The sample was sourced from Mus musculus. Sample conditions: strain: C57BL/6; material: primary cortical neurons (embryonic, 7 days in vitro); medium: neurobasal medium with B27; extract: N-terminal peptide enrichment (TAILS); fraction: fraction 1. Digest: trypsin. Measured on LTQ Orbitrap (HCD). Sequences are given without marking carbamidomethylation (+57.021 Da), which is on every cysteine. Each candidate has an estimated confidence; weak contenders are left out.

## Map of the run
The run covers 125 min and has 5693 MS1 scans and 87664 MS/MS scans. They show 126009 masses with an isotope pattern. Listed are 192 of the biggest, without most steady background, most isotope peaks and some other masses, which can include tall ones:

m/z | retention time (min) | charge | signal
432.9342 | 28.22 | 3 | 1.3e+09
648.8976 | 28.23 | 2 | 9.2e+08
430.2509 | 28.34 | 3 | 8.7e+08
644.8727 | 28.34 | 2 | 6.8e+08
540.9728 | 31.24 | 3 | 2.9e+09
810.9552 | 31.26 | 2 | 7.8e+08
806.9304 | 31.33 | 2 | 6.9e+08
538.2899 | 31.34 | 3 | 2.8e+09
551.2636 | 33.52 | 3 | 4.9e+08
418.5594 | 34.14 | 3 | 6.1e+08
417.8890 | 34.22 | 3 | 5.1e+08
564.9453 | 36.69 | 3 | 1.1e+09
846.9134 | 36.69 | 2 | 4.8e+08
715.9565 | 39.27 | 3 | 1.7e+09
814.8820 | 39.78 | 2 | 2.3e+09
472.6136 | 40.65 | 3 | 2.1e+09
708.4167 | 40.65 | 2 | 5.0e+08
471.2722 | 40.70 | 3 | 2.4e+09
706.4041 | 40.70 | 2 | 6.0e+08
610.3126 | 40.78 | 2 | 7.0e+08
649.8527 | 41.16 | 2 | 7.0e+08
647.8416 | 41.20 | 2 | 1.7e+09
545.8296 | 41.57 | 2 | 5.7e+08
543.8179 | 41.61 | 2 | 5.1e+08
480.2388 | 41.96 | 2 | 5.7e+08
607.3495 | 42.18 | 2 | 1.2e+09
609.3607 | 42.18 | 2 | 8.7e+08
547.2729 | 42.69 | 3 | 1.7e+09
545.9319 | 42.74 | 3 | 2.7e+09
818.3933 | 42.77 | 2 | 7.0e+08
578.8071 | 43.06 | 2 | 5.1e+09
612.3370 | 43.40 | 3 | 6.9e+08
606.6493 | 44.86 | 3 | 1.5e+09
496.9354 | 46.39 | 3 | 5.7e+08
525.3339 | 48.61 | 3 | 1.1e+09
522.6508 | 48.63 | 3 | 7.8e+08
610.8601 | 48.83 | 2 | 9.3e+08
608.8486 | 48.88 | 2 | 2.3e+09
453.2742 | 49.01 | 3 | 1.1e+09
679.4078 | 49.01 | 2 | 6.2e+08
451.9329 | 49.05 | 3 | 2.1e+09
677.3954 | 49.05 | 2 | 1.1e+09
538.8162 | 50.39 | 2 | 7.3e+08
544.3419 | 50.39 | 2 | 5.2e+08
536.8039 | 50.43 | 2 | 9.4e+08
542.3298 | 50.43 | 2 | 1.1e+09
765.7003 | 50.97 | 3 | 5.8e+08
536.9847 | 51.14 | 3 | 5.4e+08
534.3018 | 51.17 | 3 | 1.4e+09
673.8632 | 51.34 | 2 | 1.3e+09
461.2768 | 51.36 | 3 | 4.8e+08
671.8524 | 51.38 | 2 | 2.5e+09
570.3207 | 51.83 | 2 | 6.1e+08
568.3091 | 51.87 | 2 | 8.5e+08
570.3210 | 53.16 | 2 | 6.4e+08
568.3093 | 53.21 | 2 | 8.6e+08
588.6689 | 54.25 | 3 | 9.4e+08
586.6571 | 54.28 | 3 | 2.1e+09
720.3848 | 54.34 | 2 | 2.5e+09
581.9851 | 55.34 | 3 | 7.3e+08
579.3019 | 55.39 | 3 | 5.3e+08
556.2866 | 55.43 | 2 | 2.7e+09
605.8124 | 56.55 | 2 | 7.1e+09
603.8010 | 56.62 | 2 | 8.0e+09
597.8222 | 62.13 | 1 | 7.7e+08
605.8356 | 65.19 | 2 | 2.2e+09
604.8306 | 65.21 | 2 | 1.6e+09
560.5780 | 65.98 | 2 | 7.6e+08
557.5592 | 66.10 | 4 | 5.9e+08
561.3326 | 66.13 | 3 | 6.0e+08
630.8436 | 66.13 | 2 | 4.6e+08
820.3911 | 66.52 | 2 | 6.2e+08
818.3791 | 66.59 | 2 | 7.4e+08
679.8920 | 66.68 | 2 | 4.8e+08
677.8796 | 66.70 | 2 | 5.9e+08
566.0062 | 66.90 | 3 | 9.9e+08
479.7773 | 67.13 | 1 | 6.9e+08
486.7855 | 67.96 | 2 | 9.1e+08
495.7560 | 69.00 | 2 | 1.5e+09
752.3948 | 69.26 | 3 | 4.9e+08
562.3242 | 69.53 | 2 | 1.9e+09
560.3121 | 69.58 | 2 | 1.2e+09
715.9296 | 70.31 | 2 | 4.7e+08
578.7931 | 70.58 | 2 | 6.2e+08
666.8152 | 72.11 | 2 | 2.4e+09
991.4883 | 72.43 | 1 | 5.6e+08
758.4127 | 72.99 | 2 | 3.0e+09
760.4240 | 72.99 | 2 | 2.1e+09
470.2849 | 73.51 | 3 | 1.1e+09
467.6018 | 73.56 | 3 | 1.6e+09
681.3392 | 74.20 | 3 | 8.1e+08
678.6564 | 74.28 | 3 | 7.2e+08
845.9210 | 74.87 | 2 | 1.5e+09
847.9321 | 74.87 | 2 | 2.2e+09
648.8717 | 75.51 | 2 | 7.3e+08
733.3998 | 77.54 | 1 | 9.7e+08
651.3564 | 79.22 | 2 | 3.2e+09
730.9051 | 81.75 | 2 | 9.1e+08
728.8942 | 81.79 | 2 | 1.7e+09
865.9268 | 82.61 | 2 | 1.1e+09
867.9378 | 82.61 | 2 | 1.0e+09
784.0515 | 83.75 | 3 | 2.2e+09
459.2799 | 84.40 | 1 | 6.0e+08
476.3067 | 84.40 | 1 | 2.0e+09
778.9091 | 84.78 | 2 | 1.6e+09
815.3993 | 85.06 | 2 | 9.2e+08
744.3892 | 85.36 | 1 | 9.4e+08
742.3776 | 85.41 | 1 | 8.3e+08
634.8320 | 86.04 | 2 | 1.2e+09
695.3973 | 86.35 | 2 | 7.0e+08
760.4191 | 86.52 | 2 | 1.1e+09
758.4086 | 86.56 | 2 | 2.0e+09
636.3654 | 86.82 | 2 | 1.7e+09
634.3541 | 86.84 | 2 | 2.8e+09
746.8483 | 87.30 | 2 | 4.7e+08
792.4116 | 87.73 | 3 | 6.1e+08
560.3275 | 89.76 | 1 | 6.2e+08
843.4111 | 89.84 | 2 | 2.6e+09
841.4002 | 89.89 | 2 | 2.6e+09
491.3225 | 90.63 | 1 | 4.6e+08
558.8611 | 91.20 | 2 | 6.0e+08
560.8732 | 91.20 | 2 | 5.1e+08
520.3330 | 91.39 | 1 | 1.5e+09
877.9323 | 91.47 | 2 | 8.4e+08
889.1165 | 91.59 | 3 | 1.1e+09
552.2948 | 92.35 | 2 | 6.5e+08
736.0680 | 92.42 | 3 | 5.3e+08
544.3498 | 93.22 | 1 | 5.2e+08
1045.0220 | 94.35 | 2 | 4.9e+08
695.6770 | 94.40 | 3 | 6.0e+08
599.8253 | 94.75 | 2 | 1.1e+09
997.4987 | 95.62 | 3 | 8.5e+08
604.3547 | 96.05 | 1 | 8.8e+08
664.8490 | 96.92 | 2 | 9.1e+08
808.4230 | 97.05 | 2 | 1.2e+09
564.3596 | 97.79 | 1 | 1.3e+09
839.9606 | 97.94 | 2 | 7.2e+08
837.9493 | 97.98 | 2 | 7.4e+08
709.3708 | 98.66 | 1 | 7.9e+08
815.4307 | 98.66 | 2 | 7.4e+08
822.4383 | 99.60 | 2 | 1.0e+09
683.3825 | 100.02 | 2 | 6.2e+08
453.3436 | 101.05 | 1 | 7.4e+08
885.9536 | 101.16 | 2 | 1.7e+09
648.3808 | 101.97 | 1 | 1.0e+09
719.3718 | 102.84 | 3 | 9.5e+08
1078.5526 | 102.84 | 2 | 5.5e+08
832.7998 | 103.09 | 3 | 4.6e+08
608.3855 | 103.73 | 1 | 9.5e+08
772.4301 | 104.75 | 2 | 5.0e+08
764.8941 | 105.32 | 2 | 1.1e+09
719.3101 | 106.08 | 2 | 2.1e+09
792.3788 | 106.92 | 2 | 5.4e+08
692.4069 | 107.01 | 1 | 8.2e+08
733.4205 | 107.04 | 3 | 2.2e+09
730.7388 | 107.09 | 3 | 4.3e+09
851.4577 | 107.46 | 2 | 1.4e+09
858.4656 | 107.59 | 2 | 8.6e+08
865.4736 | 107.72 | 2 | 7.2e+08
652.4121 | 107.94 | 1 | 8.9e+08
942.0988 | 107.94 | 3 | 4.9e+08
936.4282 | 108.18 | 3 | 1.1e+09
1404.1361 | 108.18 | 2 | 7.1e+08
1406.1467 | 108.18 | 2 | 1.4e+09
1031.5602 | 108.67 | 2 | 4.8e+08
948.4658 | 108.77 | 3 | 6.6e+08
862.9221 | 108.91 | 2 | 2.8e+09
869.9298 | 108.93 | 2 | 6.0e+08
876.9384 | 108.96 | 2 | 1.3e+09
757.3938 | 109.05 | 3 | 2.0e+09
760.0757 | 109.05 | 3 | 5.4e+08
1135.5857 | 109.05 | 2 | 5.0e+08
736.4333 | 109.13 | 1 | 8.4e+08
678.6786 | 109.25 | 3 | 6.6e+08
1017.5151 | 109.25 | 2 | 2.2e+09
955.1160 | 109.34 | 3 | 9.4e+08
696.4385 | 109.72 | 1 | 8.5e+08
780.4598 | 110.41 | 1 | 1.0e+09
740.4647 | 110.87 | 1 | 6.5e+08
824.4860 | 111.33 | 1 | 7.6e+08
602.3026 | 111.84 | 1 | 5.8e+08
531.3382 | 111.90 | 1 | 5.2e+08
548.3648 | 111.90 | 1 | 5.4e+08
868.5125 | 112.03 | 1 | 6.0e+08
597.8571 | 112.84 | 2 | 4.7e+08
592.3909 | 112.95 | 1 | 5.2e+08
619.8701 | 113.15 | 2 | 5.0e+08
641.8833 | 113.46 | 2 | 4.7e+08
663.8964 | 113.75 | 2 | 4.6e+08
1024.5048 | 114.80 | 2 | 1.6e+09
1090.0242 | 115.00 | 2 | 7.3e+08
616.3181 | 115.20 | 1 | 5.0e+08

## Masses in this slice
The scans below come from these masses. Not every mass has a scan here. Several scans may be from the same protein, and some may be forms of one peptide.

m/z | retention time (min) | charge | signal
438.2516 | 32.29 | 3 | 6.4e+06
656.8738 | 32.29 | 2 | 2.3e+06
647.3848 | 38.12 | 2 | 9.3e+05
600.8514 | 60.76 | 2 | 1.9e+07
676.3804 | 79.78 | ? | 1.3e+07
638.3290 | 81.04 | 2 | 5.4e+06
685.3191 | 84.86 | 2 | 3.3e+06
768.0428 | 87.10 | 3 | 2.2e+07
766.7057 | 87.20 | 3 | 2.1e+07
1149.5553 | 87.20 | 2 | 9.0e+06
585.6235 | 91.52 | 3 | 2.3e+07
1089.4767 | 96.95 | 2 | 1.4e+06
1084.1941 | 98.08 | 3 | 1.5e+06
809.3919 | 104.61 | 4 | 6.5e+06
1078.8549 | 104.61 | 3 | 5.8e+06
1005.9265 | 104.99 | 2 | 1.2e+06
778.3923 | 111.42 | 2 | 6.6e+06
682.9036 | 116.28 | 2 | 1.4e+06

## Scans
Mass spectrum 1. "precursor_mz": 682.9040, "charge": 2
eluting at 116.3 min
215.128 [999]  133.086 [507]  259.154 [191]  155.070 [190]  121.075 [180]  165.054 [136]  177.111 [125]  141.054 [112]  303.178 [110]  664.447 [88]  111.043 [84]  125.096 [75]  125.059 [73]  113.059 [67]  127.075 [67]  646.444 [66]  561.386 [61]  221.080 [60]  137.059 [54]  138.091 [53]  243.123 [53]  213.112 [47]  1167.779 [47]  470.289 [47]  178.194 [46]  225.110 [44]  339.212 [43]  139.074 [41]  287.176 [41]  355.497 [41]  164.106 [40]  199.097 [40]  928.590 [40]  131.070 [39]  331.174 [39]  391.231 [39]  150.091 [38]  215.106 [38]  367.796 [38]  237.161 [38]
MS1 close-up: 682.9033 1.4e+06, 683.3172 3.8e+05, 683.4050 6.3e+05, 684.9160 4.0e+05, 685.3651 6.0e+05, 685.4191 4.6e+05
Best hit: no peptide assigned

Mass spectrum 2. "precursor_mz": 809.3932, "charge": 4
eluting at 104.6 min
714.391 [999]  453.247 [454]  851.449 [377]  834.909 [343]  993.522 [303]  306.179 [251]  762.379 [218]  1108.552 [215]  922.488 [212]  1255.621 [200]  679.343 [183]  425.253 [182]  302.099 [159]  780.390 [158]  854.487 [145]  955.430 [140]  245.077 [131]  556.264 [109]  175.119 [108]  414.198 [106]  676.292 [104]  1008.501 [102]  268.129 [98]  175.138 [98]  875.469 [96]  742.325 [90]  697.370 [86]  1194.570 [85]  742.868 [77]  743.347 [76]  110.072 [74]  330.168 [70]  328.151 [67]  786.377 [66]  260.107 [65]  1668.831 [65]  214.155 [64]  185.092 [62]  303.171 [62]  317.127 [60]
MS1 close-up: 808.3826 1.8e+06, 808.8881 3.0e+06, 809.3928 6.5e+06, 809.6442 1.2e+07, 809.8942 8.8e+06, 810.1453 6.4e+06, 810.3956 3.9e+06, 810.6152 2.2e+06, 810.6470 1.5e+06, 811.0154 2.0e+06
Best hit: (me2+4)-AAMFPETLDEGMQIPSTQFDAAHPTNVQR
Chance of being right: 0.90
Could also be: none in contention
Matched peaks:
714.391 [999][y6]  453.247 [454][b4]  851.449 [377][y7]  834.909 [343][y15 2+]  993.522 [303][y9]  306.179 [251][b3]  762.379 [218][b7-H2O]  1108.552 [215][y10]  922.488 [212][y8]  1255.621 [200][y11]  679.343 [183][b6]  425.253 [182][a4]  302.099 [159][int(DEG)]  780.390 [158][b7]  854.487 [145][?]  955.430 [140][?]  245.077 [131][int(DE)]  556.264 [109][int(PETLD)]  175.119 [108][y1]  414.198 [106][int(PSTQ)]  676.292 [104][int(PSTQFD)]  1008.501 [102][b9]  268.129 [98][?]  175.138 [98][b2]  875.469 [96][b8-H2O]  742.325 [90][?]  697.370 [86][y6-NH3]  1194.570 [85][b11]  742.868 [77][y13 2+]  743.347 [76][?]  110.072 [74][imm(H)]  330.168 [70][int(TLD)]  328.151 [67][int(PET)]  786.377 [66][y14 2+]  260.107 [65][int(MQ)]  1668.831 [65][?]  214.155 [64][?]  185.092 [62][int(PS)]  303.171 [62][?]  317.127 [60][int(GMQ)]

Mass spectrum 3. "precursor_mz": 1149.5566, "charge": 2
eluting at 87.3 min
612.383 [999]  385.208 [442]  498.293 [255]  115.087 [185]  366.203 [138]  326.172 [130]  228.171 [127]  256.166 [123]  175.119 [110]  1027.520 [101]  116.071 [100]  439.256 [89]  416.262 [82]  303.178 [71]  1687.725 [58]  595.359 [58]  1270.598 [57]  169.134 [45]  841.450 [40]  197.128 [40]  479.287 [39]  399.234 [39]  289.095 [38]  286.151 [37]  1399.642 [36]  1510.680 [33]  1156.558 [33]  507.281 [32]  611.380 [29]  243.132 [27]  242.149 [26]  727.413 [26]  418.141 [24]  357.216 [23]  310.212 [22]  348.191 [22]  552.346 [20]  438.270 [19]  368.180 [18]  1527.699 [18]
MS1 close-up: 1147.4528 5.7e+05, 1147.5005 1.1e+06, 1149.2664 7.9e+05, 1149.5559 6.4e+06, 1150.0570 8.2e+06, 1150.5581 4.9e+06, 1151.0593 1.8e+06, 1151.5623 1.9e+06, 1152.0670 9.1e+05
Best hit: (me2)-NIELICQENEGENDPVLQR
Chance of being right: 0.90
Could also be: none in contention
Matched peaks:
612.383 [999][y5]  385.208 [442][b3]  498.293 [255][b4]  115.087 [185][a1]  366.203 [138][?]  326.172 [130][?]  228.171 [127][a2]  256.166 [123][b2]  175.119 [110][y1]  1027.520 [101][y9]  116.071 [100][?]  439.256 [89][?]  416.262 [82][y3]  303.178 [71][y2]  1687.725 [58][y14]  595.359 [58][y5-NH3]  1270.598 [57][y11]  169.134 [45][int(PV-CO)]  841.450 [40][y7]  197.128 [40][int(PV)]  479.287 [39][?]  399.234 [39][y3-NH3]  289.095 [38][int(CQ)]  286.151 [37][y2-NH3]  1399.642 [36][y12]  1510.680 [33][y13-NH3]  1156.558 [33][y10]  507.281 [32][?]  611.380 [29][b5]  243.132 [27][int(IE)]  242.149 [26][int(LQ)]  727.413 [26][y6]  418.141 [24][int(CQE)]  357.216 [23][a3]  310.212 [22][int(PVL)]  348.191 [22][?]  552.346 [20][?]  438.270 [19][int(PVLQ)]  368.180 [18][b3-NH3]  1527.699 [18][y13]

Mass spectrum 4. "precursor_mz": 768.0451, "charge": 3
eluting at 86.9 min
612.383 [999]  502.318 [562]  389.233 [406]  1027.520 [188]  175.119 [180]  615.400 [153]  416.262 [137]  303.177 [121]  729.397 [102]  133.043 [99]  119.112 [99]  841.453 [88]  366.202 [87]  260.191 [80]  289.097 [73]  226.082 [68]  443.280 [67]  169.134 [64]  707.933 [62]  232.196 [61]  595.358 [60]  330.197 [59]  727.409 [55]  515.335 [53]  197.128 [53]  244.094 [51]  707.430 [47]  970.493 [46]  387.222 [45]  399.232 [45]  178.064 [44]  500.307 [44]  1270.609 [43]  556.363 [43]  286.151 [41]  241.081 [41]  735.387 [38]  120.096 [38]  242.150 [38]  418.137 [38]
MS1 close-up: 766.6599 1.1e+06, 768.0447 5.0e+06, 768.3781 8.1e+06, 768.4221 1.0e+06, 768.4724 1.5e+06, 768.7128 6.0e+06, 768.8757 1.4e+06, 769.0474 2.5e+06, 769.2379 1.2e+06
Relative to scan 3, the neutral mass is about 4.01 Da heavier. Recurring here: that scan's y1, y2, y3, y5, y6, y7, y9 and y11. Moved by the same mass: scan 3's b3 to 389.233, b4 to 502.318, b5 to 615.400.
Best hit: (me2+4)-NIELICQENEGENDPVLQR
Chance of being right: 0.90
Could also be: none in contention
Matched peaks:
612.383 [999][y5]  502.318 [562][b4]  389.233 [406][b3]  1027.520 [188][y9]  175.119 [180][y1]  615.400 [153][b5]  416.262 [137][y3]  303.177 [121][y2]  729.397 [102][?]  133.043 [99][imm(C(cam))]  119.112 [99][a1]  841.453 [88][y7]  366.202 [87][?]  260.191 [80][b2]  289.097 [73][int(CQ)]  226.082 [68][int(EN-H2O)]  443.280 [67][?]  169.134 [64][int(PV-CO)]  707.933 [62][?]  232.196 [61][a2]  595.358 [60][y5-NH3]  330.197 [59][?]  727.409 [55][y6]  515.335 [53][y4]  197.128 [53][int(PV)]  244.094 [51][int(EN)]  707.430 [47][?]  970.493 [46][y8]  387.222 [45][?]  399.232 [45][y3-NH3]  178.064 [44][?]  500.307 [44][?]  1270.609 [43][y11]  556.363 [43][?]  286.151 [41][y2-NH3]  241.081 [41][?]  735.387 [38][?]  120.096 [38][?]  242.150 [38][int(LQ)]  418.137 [38][int(CQE)]

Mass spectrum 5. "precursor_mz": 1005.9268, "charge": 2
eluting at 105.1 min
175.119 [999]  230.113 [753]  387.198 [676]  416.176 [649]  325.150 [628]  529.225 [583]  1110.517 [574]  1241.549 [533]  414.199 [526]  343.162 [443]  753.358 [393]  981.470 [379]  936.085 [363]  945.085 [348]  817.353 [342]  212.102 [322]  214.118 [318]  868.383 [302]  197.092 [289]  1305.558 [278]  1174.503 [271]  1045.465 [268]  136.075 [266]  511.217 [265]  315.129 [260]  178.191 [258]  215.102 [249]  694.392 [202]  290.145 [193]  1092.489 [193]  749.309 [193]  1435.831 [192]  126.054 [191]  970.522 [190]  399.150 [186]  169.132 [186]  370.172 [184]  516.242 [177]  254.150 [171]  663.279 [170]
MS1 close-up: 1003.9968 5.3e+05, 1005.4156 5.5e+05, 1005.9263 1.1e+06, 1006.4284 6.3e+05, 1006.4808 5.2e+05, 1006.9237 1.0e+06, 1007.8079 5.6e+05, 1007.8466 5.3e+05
Best hit: (ac)-ATQADLM(ox)ELDMAM(ox)EPDR
Chance of being right: 0.60
Could also be: (ac)-ATQADLMELDM(ox)AM(ox)EPDR, 0.25; (ac)-ATQADLM(ox)ELDM(ox)AMEPDR, 0.15
Matched peaks (first sequence):
175.119 [999][y1]  230.113 [753][?]  387.198 [676][y3]  416.176 [649][int(TQAD)]  325.150 [628][b3-H2O]  529.225 [583][b5]  1110.517 [574][?]  1241.549 [533][?]  414.199 [526][b4]  343.162 [443][b3]  753.358 [393][?]  981.470 [379][?]  936.085 [363][?]  945.085 [348][?]  817.353 [342][?]  212.102 [322][?]  214.118 [318][?]  868.383 [302][?]  197.092 [289][b2-H2O]  1305.558 [278][?]  1174.503 [271][?]  1045.465 [268][?]  136.075 [266][?]  511.217 [265][b5-H2O]  315.129 [260][int(QAD)]  178.191 [258][?]  215.102 [249][b2]  694.392 [202][?]  290.145 [193][y2]  1092.489 [193][?]  749.309 [193][?]  1435.831 [192][?]  126.054 [191][?]  970.522 [190][?]  399.150 [186][?]  169.132 [186][?]  370.172 [184][y3-NH3]  516.242 [177][y4]  254.150 [171][?]  663.279 [170][y5]

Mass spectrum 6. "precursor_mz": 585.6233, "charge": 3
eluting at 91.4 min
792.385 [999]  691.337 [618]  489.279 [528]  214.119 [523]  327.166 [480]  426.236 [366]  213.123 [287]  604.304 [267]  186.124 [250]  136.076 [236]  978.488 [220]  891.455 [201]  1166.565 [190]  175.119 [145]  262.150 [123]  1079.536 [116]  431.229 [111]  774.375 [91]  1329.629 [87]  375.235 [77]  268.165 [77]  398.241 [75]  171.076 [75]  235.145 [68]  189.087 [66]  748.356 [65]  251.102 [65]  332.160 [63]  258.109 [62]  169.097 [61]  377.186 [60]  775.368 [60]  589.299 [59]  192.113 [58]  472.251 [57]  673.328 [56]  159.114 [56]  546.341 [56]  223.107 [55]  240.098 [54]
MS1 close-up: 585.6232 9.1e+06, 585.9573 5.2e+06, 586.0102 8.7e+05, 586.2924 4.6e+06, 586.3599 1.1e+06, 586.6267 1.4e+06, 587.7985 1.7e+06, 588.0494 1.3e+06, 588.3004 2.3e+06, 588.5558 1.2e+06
Best hit: (ac)-AVNVYSTSVTSDNLSR
Chance of being right: 0.99
Could also be: none in contention
Matched peaks:
792.385 [999][y7]  691.337 [618][y6]  489.279 [528][y4]  214.119 [523][int(VN)]  327.166 [480][b3]  426.236 [366][b4]  213.123 [287][b2]  604.304 [267][y5]  186.124 [250][int(VN-CO)]  136.076 [236][imm(Y)]  978.488 [220][y9]  891.455 [201][y8]  1166.565 [190][y11]  175.119 [145][y1]  262.150 [123][y2]  1079.536 [116][y10]  431.229 [111][?]  774.375 [91][y7-H2O]  1329.629 [87][y12]  375.235 [77][y3]  268.165 [77][?]  398.241 [75][a4]  171.076 [75][int(ST-H2O)]  235.145 [68][?]  189.087 [66][int(ST)]  748.356 [65][?]  251.102 [65][int(YS)]  332.160 [63][?]  258.109 [62][?]  169.097 [61][?]  377.186 [60][?]  775.368 [60][?]  589.299 [59][b5]  192.113 [58][?]  472.251 [57][y4-NH3]  673.328 [56][y6-H2O]  159.114 [56][?]  546.341 [56][?]  223.107 [55][int(YS-CO)]  240.098 [54][?]

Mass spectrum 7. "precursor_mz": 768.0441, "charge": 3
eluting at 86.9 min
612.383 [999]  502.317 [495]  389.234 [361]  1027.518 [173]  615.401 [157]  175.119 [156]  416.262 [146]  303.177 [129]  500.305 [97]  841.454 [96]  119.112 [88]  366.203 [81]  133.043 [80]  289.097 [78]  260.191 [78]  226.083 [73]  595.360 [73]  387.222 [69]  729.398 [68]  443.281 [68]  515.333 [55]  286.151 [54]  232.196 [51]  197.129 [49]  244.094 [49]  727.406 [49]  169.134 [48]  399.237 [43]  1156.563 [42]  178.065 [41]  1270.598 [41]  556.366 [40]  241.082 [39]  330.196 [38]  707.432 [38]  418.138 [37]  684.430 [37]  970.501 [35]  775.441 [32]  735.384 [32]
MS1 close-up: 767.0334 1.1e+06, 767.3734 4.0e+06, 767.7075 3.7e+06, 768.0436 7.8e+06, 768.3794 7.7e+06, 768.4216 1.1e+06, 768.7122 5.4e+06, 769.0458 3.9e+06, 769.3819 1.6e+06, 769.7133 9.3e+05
Same precursor as scan 4 and at about the same time. The peaks in common include that scan's y3, y4, y5, y6, y7, y8, y9 and y11.
Best hit: (me2+4)-NIELICQENEGENDPVLQR
Chance of being right: 0.90
Could also be: none in contention
Matched peaks:
612.383 [999][y5]  502.317 [495][b4]  389.234 [361][b3]  1027.518 [173][y9]  615.401 [157][b5]  175.119 [156][y1]  416.262 [146][y3]  303.177 [129][y2]  500.305 [97][?]  841.454 [96][y7]  119.112 [88][a1]  366.203 [81][?]  133.043 [80][imm(C(cam))]  289.097 [78][int(CQ)]  260.191 [78][b2]  226.083 [73][int(EN-H2O)]  595.360 [73][y5-NH3]  387.222 [69][?]  729.398 [68][?]  443.281 [68][?]  515.333 [55][y4]  286.151 [54][y2-NH3]  232.196 [51][a2]  197.129 [49][int(PV)]  244.094 [49][int(EN)]  727.406 [49][y6]  169.134 [48][int(PV-CO)]  399.237 [43][y3-NH3]  1156.563 [42][y10]  178.065 [41][?]  1270.598 [41][y11]  556.366 [40][?]  241.082 [39][?]  330.196 [38][?]  707.432 [38][?]  418.138 [37][int(CQE)]  684.430 [37][?]  970.501 [35][y8]  775.441 [32][?]  735.384 [32][?]

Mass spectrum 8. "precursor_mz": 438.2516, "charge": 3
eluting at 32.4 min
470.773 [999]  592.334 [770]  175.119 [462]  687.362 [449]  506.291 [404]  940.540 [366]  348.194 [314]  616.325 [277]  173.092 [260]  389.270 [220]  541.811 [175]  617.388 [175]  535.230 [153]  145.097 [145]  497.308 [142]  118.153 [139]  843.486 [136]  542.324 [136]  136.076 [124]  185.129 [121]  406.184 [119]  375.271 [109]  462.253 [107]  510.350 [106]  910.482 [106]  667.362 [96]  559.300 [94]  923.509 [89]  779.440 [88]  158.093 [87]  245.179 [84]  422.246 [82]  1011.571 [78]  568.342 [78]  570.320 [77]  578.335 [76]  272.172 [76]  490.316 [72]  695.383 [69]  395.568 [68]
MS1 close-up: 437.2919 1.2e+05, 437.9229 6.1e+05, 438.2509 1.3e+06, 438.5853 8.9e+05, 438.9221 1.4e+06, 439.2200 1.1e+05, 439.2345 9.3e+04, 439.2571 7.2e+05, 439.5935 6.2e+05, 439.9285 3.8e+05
Best hit: (me2)-TTAAPK(me2)AGPGMVR
Chance of being right: 0.90
Could also be: none in contention
Matched peaks:
470.773 [999][y9 2+]  592.334 [770][y12 2+]  175.119 [462][y1]  687.362 [449][y7]  506.291 [404][y10 2+]  940.540 [366][y9]  348.194 [314][?]  616.325 [277][y6]  173.092 [260][int(TA)]  389.270 [220][?]  541.811 [175][y11 2+]  617.388 [175][?]  535.230 [153][?]  145.097 [145][int(TA-CO)]  497.308 [142][?]  118.153 [139][?]  843.486 [136][y8]  542.324 [136][?]  136.076 [124][?]  185.129 [121][?]  406.184 [119][?]  375.271 [109][?]  462.253 [107][y4]  510.350 [106][?]  910.482 [106][?]  667.362 [96][?]  559.300 [94][y5]  923.509 [89][y9-NH3]  779.440 [88][?]  158.093 [87][y1-NH3]  245.179 [84][?]  422.246 [82][y8 2+]  1011.571 [78][y10]  568.342 [78][?]  570.320 [77][?]  578.335 [76][?]  272.172 [76][?]  490.316 [72][?]  695.383 [69][?]  395.568 [68][?]

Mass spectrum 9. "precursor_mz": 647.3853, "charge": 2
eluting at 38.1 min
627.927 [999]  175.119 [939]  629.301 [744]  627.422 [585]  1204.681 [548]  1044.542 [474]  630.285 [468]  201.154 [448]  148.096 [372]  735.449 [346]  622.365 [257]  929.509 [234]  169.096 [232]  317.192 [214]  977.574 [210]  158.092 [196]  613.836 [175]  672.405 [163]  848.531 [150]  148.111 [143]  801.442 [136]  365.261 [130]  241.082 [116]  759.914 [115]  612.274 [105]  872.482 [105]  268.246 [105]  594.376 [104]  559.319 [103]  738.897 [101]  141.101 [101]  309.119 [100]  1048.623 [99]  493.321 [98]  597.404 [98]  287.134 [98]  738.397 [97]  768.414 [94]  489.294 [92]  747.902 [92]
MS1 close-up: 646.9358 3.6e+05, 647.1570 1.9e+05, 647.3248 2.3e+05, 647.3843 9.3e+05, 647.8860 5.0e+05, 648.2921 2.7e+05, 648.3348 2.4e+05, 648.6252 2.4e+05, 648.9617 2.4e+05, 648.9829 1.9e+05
Best hit: (me2+4)-GK(me2+4)DQELLEAAR
Chance of being right: 0.90
Could also be: none in contention
Matched peaks:
627.927 [999][?]  175.119 [939][y1]  629.301 [744][?]  627.422 [585][?]  1204.681 [548][y10]  1044.542 [474][y9]  630.285 [468][?]  201.154 [448][?]  148.096 [372][?]  735.449 [346][b6]  622.365 [257][b5]  929.509 [234][y8]  169.096 [232][?]  317.192 [214][y3]  977.574 [210][b8]  158.092 [196][y1-NH3]  613.836 [175][?]  672.405 [163][y6]  848.531 [150][b7]  148.111 [143][?]  801.442 [136][y7]  365.261 [130][b3]  241.082 [116][?]  759.914 [115][?]  612.274 [105][?]  872.482 [105][?]  268.246 [105][?]  594.376 [104][?]  559.319 [103][y5]  738.897 [101][?]  141.101 [101][?]  309.119 [100][?]  1048.623 [99][b9]  493.321 [98][b4]  597.404 [98][?]  287.134 [98][?]  738.397 [97][?]  768.414 [94][?]  489.294 [92][b8 2+]  747.902 [92][?]

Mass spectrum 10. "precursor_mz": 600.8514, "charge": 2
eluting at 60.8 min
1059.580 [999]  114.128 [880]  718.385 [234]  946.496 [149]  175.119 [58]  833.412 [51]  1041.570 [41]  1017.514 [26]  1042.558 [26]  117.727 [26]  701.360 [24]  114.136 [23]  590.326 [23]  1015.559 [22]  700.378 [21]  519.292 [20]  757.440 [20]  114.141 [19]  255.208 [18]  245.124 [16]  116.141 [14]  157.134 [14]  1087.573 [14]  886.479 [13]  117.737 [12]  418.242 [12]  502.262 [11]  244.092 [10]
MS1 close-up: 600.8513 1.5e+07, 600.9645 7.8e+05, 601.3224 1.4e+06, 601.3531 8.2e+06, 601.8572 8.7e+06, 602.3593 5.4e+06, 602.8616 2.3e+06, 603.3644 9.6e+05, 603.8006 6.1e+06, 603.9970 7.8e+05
Best hit: (me2)-ILLDQATGVSR
Chance of being right: 0.90
Could also be: none in contention
Matched peaks:
1059.580 [999][y10]  114.128 [880][a1]  718.385 [234][y7]  946.496 [149][y9]  175.119 [58][y1]  833.412 [51][y8]  1041.570 [41][y10-H2O]  1017.514 [26][?]  1042.558 [26][y10-NH3]  117.727 [26][?]  701.360 [24][y7-NH3]  114.136 [23][?]  590.326 [23][y6]  1015.559 [22][?]  700.378 [21][y7-H2O]  519.292 [20][y5]  757.440 [20][?]  114.141 [19][?]  255.208 [18][b2]  245.124 [16][y2-NH3]  116.141 [14][?]  157.134 [14][?]  1087.573 [14][?]  886.479 [13][?]  117.737 [12][?]  418.242 [12][y4]  502.262 [11][y5-NH3]  244.092 [10][int(DQ)]

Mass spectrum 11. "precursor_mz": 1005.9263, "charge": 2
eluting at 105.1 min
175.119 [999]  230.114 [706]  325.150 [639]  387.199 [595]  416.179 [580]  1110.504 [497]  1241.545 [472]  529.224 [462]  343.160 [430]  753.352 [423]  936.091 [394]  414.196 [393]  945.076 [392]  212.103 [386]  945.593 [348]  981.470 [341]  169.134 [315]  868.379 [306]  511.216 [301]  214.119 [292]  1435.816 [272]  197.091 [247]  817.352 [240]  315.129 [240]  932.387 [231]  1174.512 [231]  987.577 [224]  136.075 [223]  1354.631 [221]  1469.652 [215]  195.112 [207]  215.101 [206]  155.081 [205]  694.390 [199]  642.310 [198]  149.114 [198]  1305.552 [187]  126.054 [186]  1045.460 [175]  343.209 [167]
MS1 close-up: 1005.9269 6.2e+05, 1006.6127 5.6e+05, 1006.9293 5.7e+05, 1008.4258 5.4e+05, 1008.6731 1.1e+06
Best hit: (ac)-ATQADLM(ox)ELDM(ox)AMEPDR
Chance of being right: 0.40
Could also be: (ac)-ATQADLM(ox)ELDMAM(ox)EPDR, 0.25; (ac)-ATQADLMELDM(ox)AM(ox)EPDR, 0.20
Matched peaks (first sequence):
175.119 [999][y1]  230.114 [706][?]  325.150 [639][b3-H2O]  387.199 [595][y3]  416.179 [580][int(TQAD)]  1110.504 [497][?]  1241.545 [472][?]  529.224 [462][b5]  343.160 [430][b3]  753.352 [423][?]  936.091 [394][?]  414.196 [393][b4]  945.076 [392][?]  212.103 [386][?]  945.593 [348][?]  981.470 [341][?]  169.134 [315][?]  868.379 [306][?]  511.216 [301][b5-H2O]  214.119 [292][?]  1435.816 [272][?]  197.091 [247][b2-H2O]  817.352 [240][?]  315.129 [240][int(QAD)]  932.387 [231][?]  1174.512 [231][?]  987.577 [224][?]  136.075 [223][?]  1354.631 [221][?]  1469.652 [215][?]  195.112 [207][?]  215.101 [206][b2]  155.081 [205][?]  694.390 [199][?]  642.310 [198][b6]  149.114 [198][?]  1305.552 [187][?]  126.054 [186][?]  1045.460 [175][?]  343.209 [167][?]

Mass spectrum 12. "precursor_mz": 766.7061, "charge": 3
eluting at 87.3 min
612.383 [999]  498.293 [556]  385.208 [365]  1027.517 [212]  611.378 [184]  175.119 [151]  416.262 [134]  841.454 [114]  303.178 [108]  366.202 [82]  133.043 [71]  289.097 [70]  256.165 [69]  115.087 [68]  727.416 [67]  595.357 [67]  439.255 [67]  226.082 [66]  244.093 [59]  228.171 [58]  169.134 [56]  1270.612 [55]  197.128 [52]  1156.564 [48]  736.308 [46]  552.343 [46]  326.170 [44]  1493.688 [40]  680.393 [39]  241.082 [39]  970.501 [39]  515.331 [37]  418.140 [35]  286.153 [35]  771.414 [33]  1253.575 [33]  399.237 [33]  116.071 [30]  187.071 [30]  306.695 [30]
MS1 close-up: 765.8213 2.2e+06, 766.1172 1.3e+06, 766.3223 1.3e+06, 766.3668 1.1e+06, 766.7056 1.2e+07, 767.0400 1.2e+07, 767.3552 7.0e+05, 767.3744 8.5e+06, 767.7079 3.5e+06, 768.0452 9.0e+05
Same neutral mass as scan 3, at another charge and at about the same time. The peaks in common include that scan's y2, y3, y5, y6, y7, y9, y10 and y11.
Best hit: (me2)-NIELICQENEGENDPVLQR
Chance of being right: 0.90
Could also be: none in contention
Matched peaks:
612.383 [999][y5]  498.293 [556][b4]  385.208 [365][b3]  1027.517 [212][y9]  611.378 [184][b5]  175.119 [151][y1]  416.262 [134][y3]  841.454 [114][y7]  303.178 [108][y2]  366.202 [82][?]  133.043 [71][imm(C(cam))]  289.097 [70][int(CQ)]  256.165 [69][b2]  115.087 [68][a1]  727.416 [67][y6]  595.357 [67][y5-NH3]  439.255 [67][?]  226.082 [66][int(EN-H2O)]  244.093 [59][int(EN)]  228.171 [58][a2]  169.134 [56][int(PV-CO)]  1270.612 [55][y11]  197.128 [52][int(PV)]  1156.564 [48][y10]  736.308 [46][?]  552.343 [46][?]  326.170 [44][?]  1493.688 [40][?]  680.393 [39][?]  241.082 [39][?]  970.501 [39][y8]  515.331 [37][y4]  418.140 [35][int(CQE)]  286.153 [35][y2-NH3]  771.414 [33][b6]  1253.575 [33][b10-H2O]  399.237 [33][y3-NH3]  116.071 [30][?]  187.071 [30][int(EG)]  306.695 [30][y5 2+]

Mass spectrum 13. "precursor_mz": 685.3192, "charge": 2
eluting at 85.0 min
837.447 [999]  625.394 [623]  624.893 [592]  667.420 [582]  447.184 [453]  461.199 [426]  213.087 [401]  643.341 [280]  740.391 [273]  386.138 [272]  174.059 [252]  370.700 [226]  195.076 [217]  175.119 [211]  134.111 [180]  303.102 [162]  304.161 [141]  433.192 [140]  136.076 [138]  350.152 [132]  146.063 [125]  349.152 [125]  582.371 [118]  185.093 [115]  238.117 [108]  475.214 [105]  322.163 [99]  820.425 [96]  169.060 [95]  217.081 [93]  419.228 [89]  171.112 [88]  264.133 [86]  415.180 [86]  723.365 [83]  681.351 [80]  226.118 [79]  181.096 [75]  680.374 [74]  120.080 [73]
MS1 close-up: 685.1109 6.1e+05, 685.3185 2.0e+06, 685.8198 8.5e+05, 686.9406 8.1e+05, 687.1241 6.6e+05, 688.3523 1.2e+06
Best hit: (ac)-METEPPPLEER
Chance of being right: 0.99
Could also be: none in contention
Matched peaks:
837.447 [999][y7]  625.394 [623][?]  624.893 [592][?]  667.420 [582][?]  447.184 [453][?]  461.199 [426][?]  213.087 [401][?]  643.341 [280][y5]  740.391 [273][y6]  386.138 [272][b3-H2O]  174.059 [252][b1]  370.700 [226][y6 2+]  195.076 [217][?]  175.119 [211][y1]  134.111 [180][?]  303.102 [162][b2]  304.161 [141][y2]  433.192 [140][?]  136.076 [138][?]  350.152 [132][?]  146.063 [125][a1]  349.152 [125][?]  582.371 [118][?]  185.093 [115][?]  238.117 [108][?]  475.214 [105][?]  322.163 [99][?]  820.425 [96][y7-NH3]  169.060 [95][?]  217.081 [93][?]  419.228 [89][y7 2+]  171.112 [88][?]  264.133 [86][?]  415.180 [86][?]  723.365 [83][y6-NH3]  681.351 [80][?]  226.118 [79][?]  181.096 [75][?]  680.374 [74][?]  120.080 [73][?]

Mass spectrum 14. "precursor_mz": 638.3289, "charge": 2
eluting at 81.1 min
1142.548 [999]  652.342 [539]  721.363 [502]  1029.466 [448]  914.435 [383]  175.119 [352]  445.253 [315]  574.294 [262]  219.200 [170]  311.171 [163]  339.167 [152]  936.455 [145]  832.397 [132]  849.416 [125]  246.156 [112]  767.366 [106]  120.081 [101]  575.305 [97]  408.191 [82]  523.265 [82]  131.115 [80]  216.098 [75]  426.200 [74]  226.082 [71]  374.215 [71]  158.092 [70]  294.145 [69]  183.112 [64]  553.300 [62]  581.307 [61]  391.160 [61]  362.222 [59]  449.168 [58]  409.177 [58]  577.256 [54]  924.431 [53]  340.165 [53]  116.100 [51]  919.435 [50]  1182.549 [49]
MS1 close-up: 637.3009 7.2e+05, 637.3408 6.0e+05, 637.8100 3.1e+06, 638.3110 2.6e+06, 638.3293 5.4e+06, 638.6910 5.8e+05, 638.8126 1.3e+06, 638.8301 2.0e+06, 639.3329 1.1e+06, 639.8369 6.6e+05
Best hit: (me2+4)-TIDFDAYSVGR
Chance of being right: 0.90
Could also be: none in contention
Matched peaks:
1142.548 [999][y10]  652.342 [539][y6]  721.363 [502][?]  1029.466 [448][y9]  914.435 [383][y8]  175.119 [352][y1]  445.253 [315][?]  574.294 [262][?]  219.200 [170][a2]  311.171 [163][?]  339.167 [152][?]  936.455 [145][?]  832.397 [132][?]  849.416 [125][?]  246.156 [112][?]  767.366 [106][y7]  120.081 [101][imm(F)]  575.305 [97][?]  408.191 [82][?]  523.265 [82][?]  131.115 [80][?]  216.098 [75][?]  426.200 [74][?]  226.082 [71][?]  374.215 [71][?]  158.092 [70][y1-NH3]  294.145 [69][?]  183.112 [64][?]  553.300 [62][?]  581.307 [61][y5]  391.160 [61][?]  362.222 [59][b3]  449.168 [58][int(DFDA)]  409.177 [58][?]  577.256 [54][?]  924.431 [53][?]  340.165 [53][?]  116.100 [51][?]  919.435 [50][?]  1182.549 [49][?]

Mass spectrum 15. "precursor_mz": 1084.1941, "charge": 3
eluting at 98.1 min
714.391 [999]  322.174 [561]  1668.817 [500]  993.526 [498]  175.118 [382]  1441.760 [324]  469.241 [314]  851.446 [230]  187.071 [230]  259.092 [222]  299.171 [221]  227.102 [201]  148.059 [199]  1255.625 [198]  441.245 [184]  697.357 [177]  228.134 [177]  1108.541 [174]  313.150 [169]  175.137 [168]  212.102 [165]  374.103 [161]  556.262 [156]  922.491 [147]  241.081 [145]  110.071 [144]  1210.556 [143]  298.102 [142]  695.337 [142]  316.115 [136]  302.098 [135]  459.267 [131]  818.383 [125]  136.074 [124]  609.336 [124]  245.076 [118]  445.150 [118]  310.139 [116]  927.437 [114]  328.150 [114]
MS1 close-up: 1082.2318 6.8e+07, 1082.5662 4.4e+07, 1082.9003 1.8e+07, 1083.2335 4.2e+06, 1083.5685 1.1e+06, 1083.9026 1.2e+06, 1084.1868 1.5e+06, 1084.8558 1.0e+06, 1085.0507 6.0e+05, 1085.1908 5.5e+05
Best hit: (me2+4)-AAM(ox)FPETLDEGMQIPSTQFDAAHPTNVQR
Chance of being right: 0.40
Could also be: none in contention
Matched peaks:
714.391 [999][y6]  322.174 [561][b3]  1668.817 [500][y15]  993.526 [498][y9]  175.118 [382][y1]  1441.760 [324][?]  469.241 [314][b4]  851.446 [230][y7]  187.071 [230][int(EG)]  259.092 [222][?]  299.171 [221][?]  227.102 [201][int(PE)]  148.059 [199][?]  1255.625 [198][y11]  441.245 [184][a4]  697.357 [177][y6-NH3]  228.134 [177][int(VQ)]  1108.541 [174][y10]  313.150 [169][int(PTN)]  175.137 [168][b2]  212.102 [165][?]  374.103 [161][?]  556.262 [156][int(PETLD)]  922.491 [147][y8]  241.081 [145][?]  110.071 [144][imm(H)]  1210.556 [143][b11]  298.102 [142][?]  695.337 [142][b6]  316.115 [136][?]  302.098 [135][int(DEG)]  459.267 [131][?]  818.383 [125][?]  136.074 [124][?]  609.336 [124][?]  245.076 [118][int(DE)]  445.150 [118][?]  310.139 [116][int(PET-H2O)]  927.437 [114][?]  328.150 [114][int(PET)]

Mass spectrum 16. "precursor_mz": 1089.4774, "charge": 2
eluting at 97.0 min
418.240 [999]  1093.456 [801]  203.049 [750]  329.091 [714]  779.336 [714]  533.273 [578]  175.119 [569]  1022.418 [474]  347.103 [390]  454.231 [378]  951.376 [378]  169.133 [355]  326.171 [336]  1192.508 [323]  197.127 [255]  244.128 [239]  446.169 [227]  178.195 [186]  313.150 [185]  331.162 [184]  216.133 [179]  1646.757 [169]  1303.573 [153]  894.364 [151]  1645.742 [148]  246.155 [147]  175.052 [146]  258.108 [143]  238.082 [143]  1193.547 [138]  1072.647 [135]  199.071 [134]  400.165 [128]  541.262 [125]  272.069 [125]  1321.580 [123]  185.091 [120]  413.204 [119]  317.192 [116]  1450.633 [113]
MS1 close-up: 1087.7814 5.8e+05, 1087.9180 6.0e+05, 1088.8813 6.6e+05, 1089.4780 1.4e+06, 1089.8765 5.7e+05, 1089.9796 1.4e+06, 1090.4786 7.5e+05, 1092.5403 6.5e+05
Best hit: (ac)-CSGVSPVEQVAAGDMDDTAAR
Chance of being right: 0.99
Could also be: none in contention
Matched peaks:
418.240 [999][y4]  1093.456 [801][y11]  203.049 [750][b1]  329.091 [714][b3-H2O]  779.336 [714][y7]  533.273 [578][y5]  175.119 [569][y1]  1022.418 [474][y10]  347.103 [390][b3]  454.231 [378][int(PVEQ)]  951.376 [378][y9]  169.133 [355][int(PV-CO)]  326.171 [336][int(PVE)]  1192.508 [323][y12]  197.127 [255][int(PV)]  244.128 [239][int(SGV)]  446.169 [227][b4]  178.195 [186][?]  313.150 [185][?]  331.162 [184][int(SGVS)]  216.133 [179][?]  1646.757 [169][y16 13C]  1303.573 [153][y13-NH3]  894.364 [151][y8]  1645.742 [148][y16]  246.155 [147][y2]  175.052 [146][a1]  258.108 [143][int(EQ)]  238.082 [143][?]  1193.547 [138][?]  1072.647 [135][?]  199.071 [134][?]  400.165 [128][?]  541.262 [125][?]  272.069 [125][b2-H2O]  1321.580 [123][?]  185.091 [120][int(SP)]  413.204 [119][int(SPVE)]  317.192 [116][y3]  1450.633 [113][?]

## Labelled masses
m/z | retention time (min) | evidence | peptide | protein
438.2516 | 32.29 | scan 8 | (me2)-TTAAPK(me2)AGPGMVR | Mapre1
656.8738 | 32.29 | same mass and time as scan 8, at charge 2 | (me2)-TTAAPK(me2)AGPGMVR | Mapre1
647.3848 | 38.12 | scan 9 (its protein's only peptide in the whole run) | (me2+4)-GK(me2+4)DQELLEAAR | Anks1b (rests on one peptide)
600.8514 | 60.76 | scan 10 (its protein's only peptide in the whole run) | (me2)-ILLDQATGVSR | Elavl3 (rests on one peptide)
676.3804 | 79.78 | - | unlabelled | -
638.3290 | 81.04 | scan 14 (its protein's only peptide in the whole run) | (me2+4)-TIDFDAYSVGR | Crmp1 (rests on one peptide)
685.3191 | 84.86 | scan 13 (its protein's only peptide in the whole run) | (ac)-METEPPPLEER | Snrnp48 (rests on one peptide)
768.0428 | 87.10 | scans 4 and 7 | (me2+4)-NIELICQENEGENDPVLQR | Mapre1
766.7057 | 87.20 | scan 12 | (me2)-NIELICQENEGENDPVLQR | Mapre1
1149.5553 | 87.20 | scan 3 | (me2)-NIELICQENEGENDPVLQR | Mapre1
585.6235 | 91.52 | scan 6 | (ac)-AVNVYSTSVTSDNLSR | Mapre1
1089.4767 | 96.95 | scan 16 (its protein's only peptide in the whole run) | (ac)-CSGVSPVEQVAAGDMDDTAAR | Dpp9 (rests on one peptide)
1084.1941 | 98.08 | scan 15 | (me2+4)-AAM(ox)FPETLDEGMQIPSTQFDAAHPTNVQR (only a guess) | Ctnnb1, if the peptide is right
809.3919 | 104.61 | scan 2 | (me2+4)-AAMFPETLDEGMQIPSTQFDAAHPTNVQR | Ctnnb1
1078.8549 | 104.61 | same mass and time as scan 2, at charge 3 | (me2+4)-AAMFPETLDEGMQIPSTQFDAAHPTNVQR | Ctnnb1
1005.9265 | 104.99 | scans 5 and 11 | (ac)-ATQADLM(ox)ELDMAM(ox)EPDR (site uncertain) | Ctnnb1
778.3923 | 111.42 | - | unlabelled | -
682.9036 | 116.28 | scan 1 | unlabelled | -

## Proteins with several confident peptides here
- Scans 2, 5 and 11: 2 peptides of Catenin beta-1 (Ctnnb1, Q02248). These scans cover residues 2-18 and 96-124 of its 781 residues. Scan 15 may belong here too.
- Scans 3, 4, 6, 7, 8 and 12: 3 peptides of Microtubule-associated protein RP/EB family member 1 (Mapre1, Q61166). These scans cover residues 2-17, 169-181 and 223-241 of its 268 residues.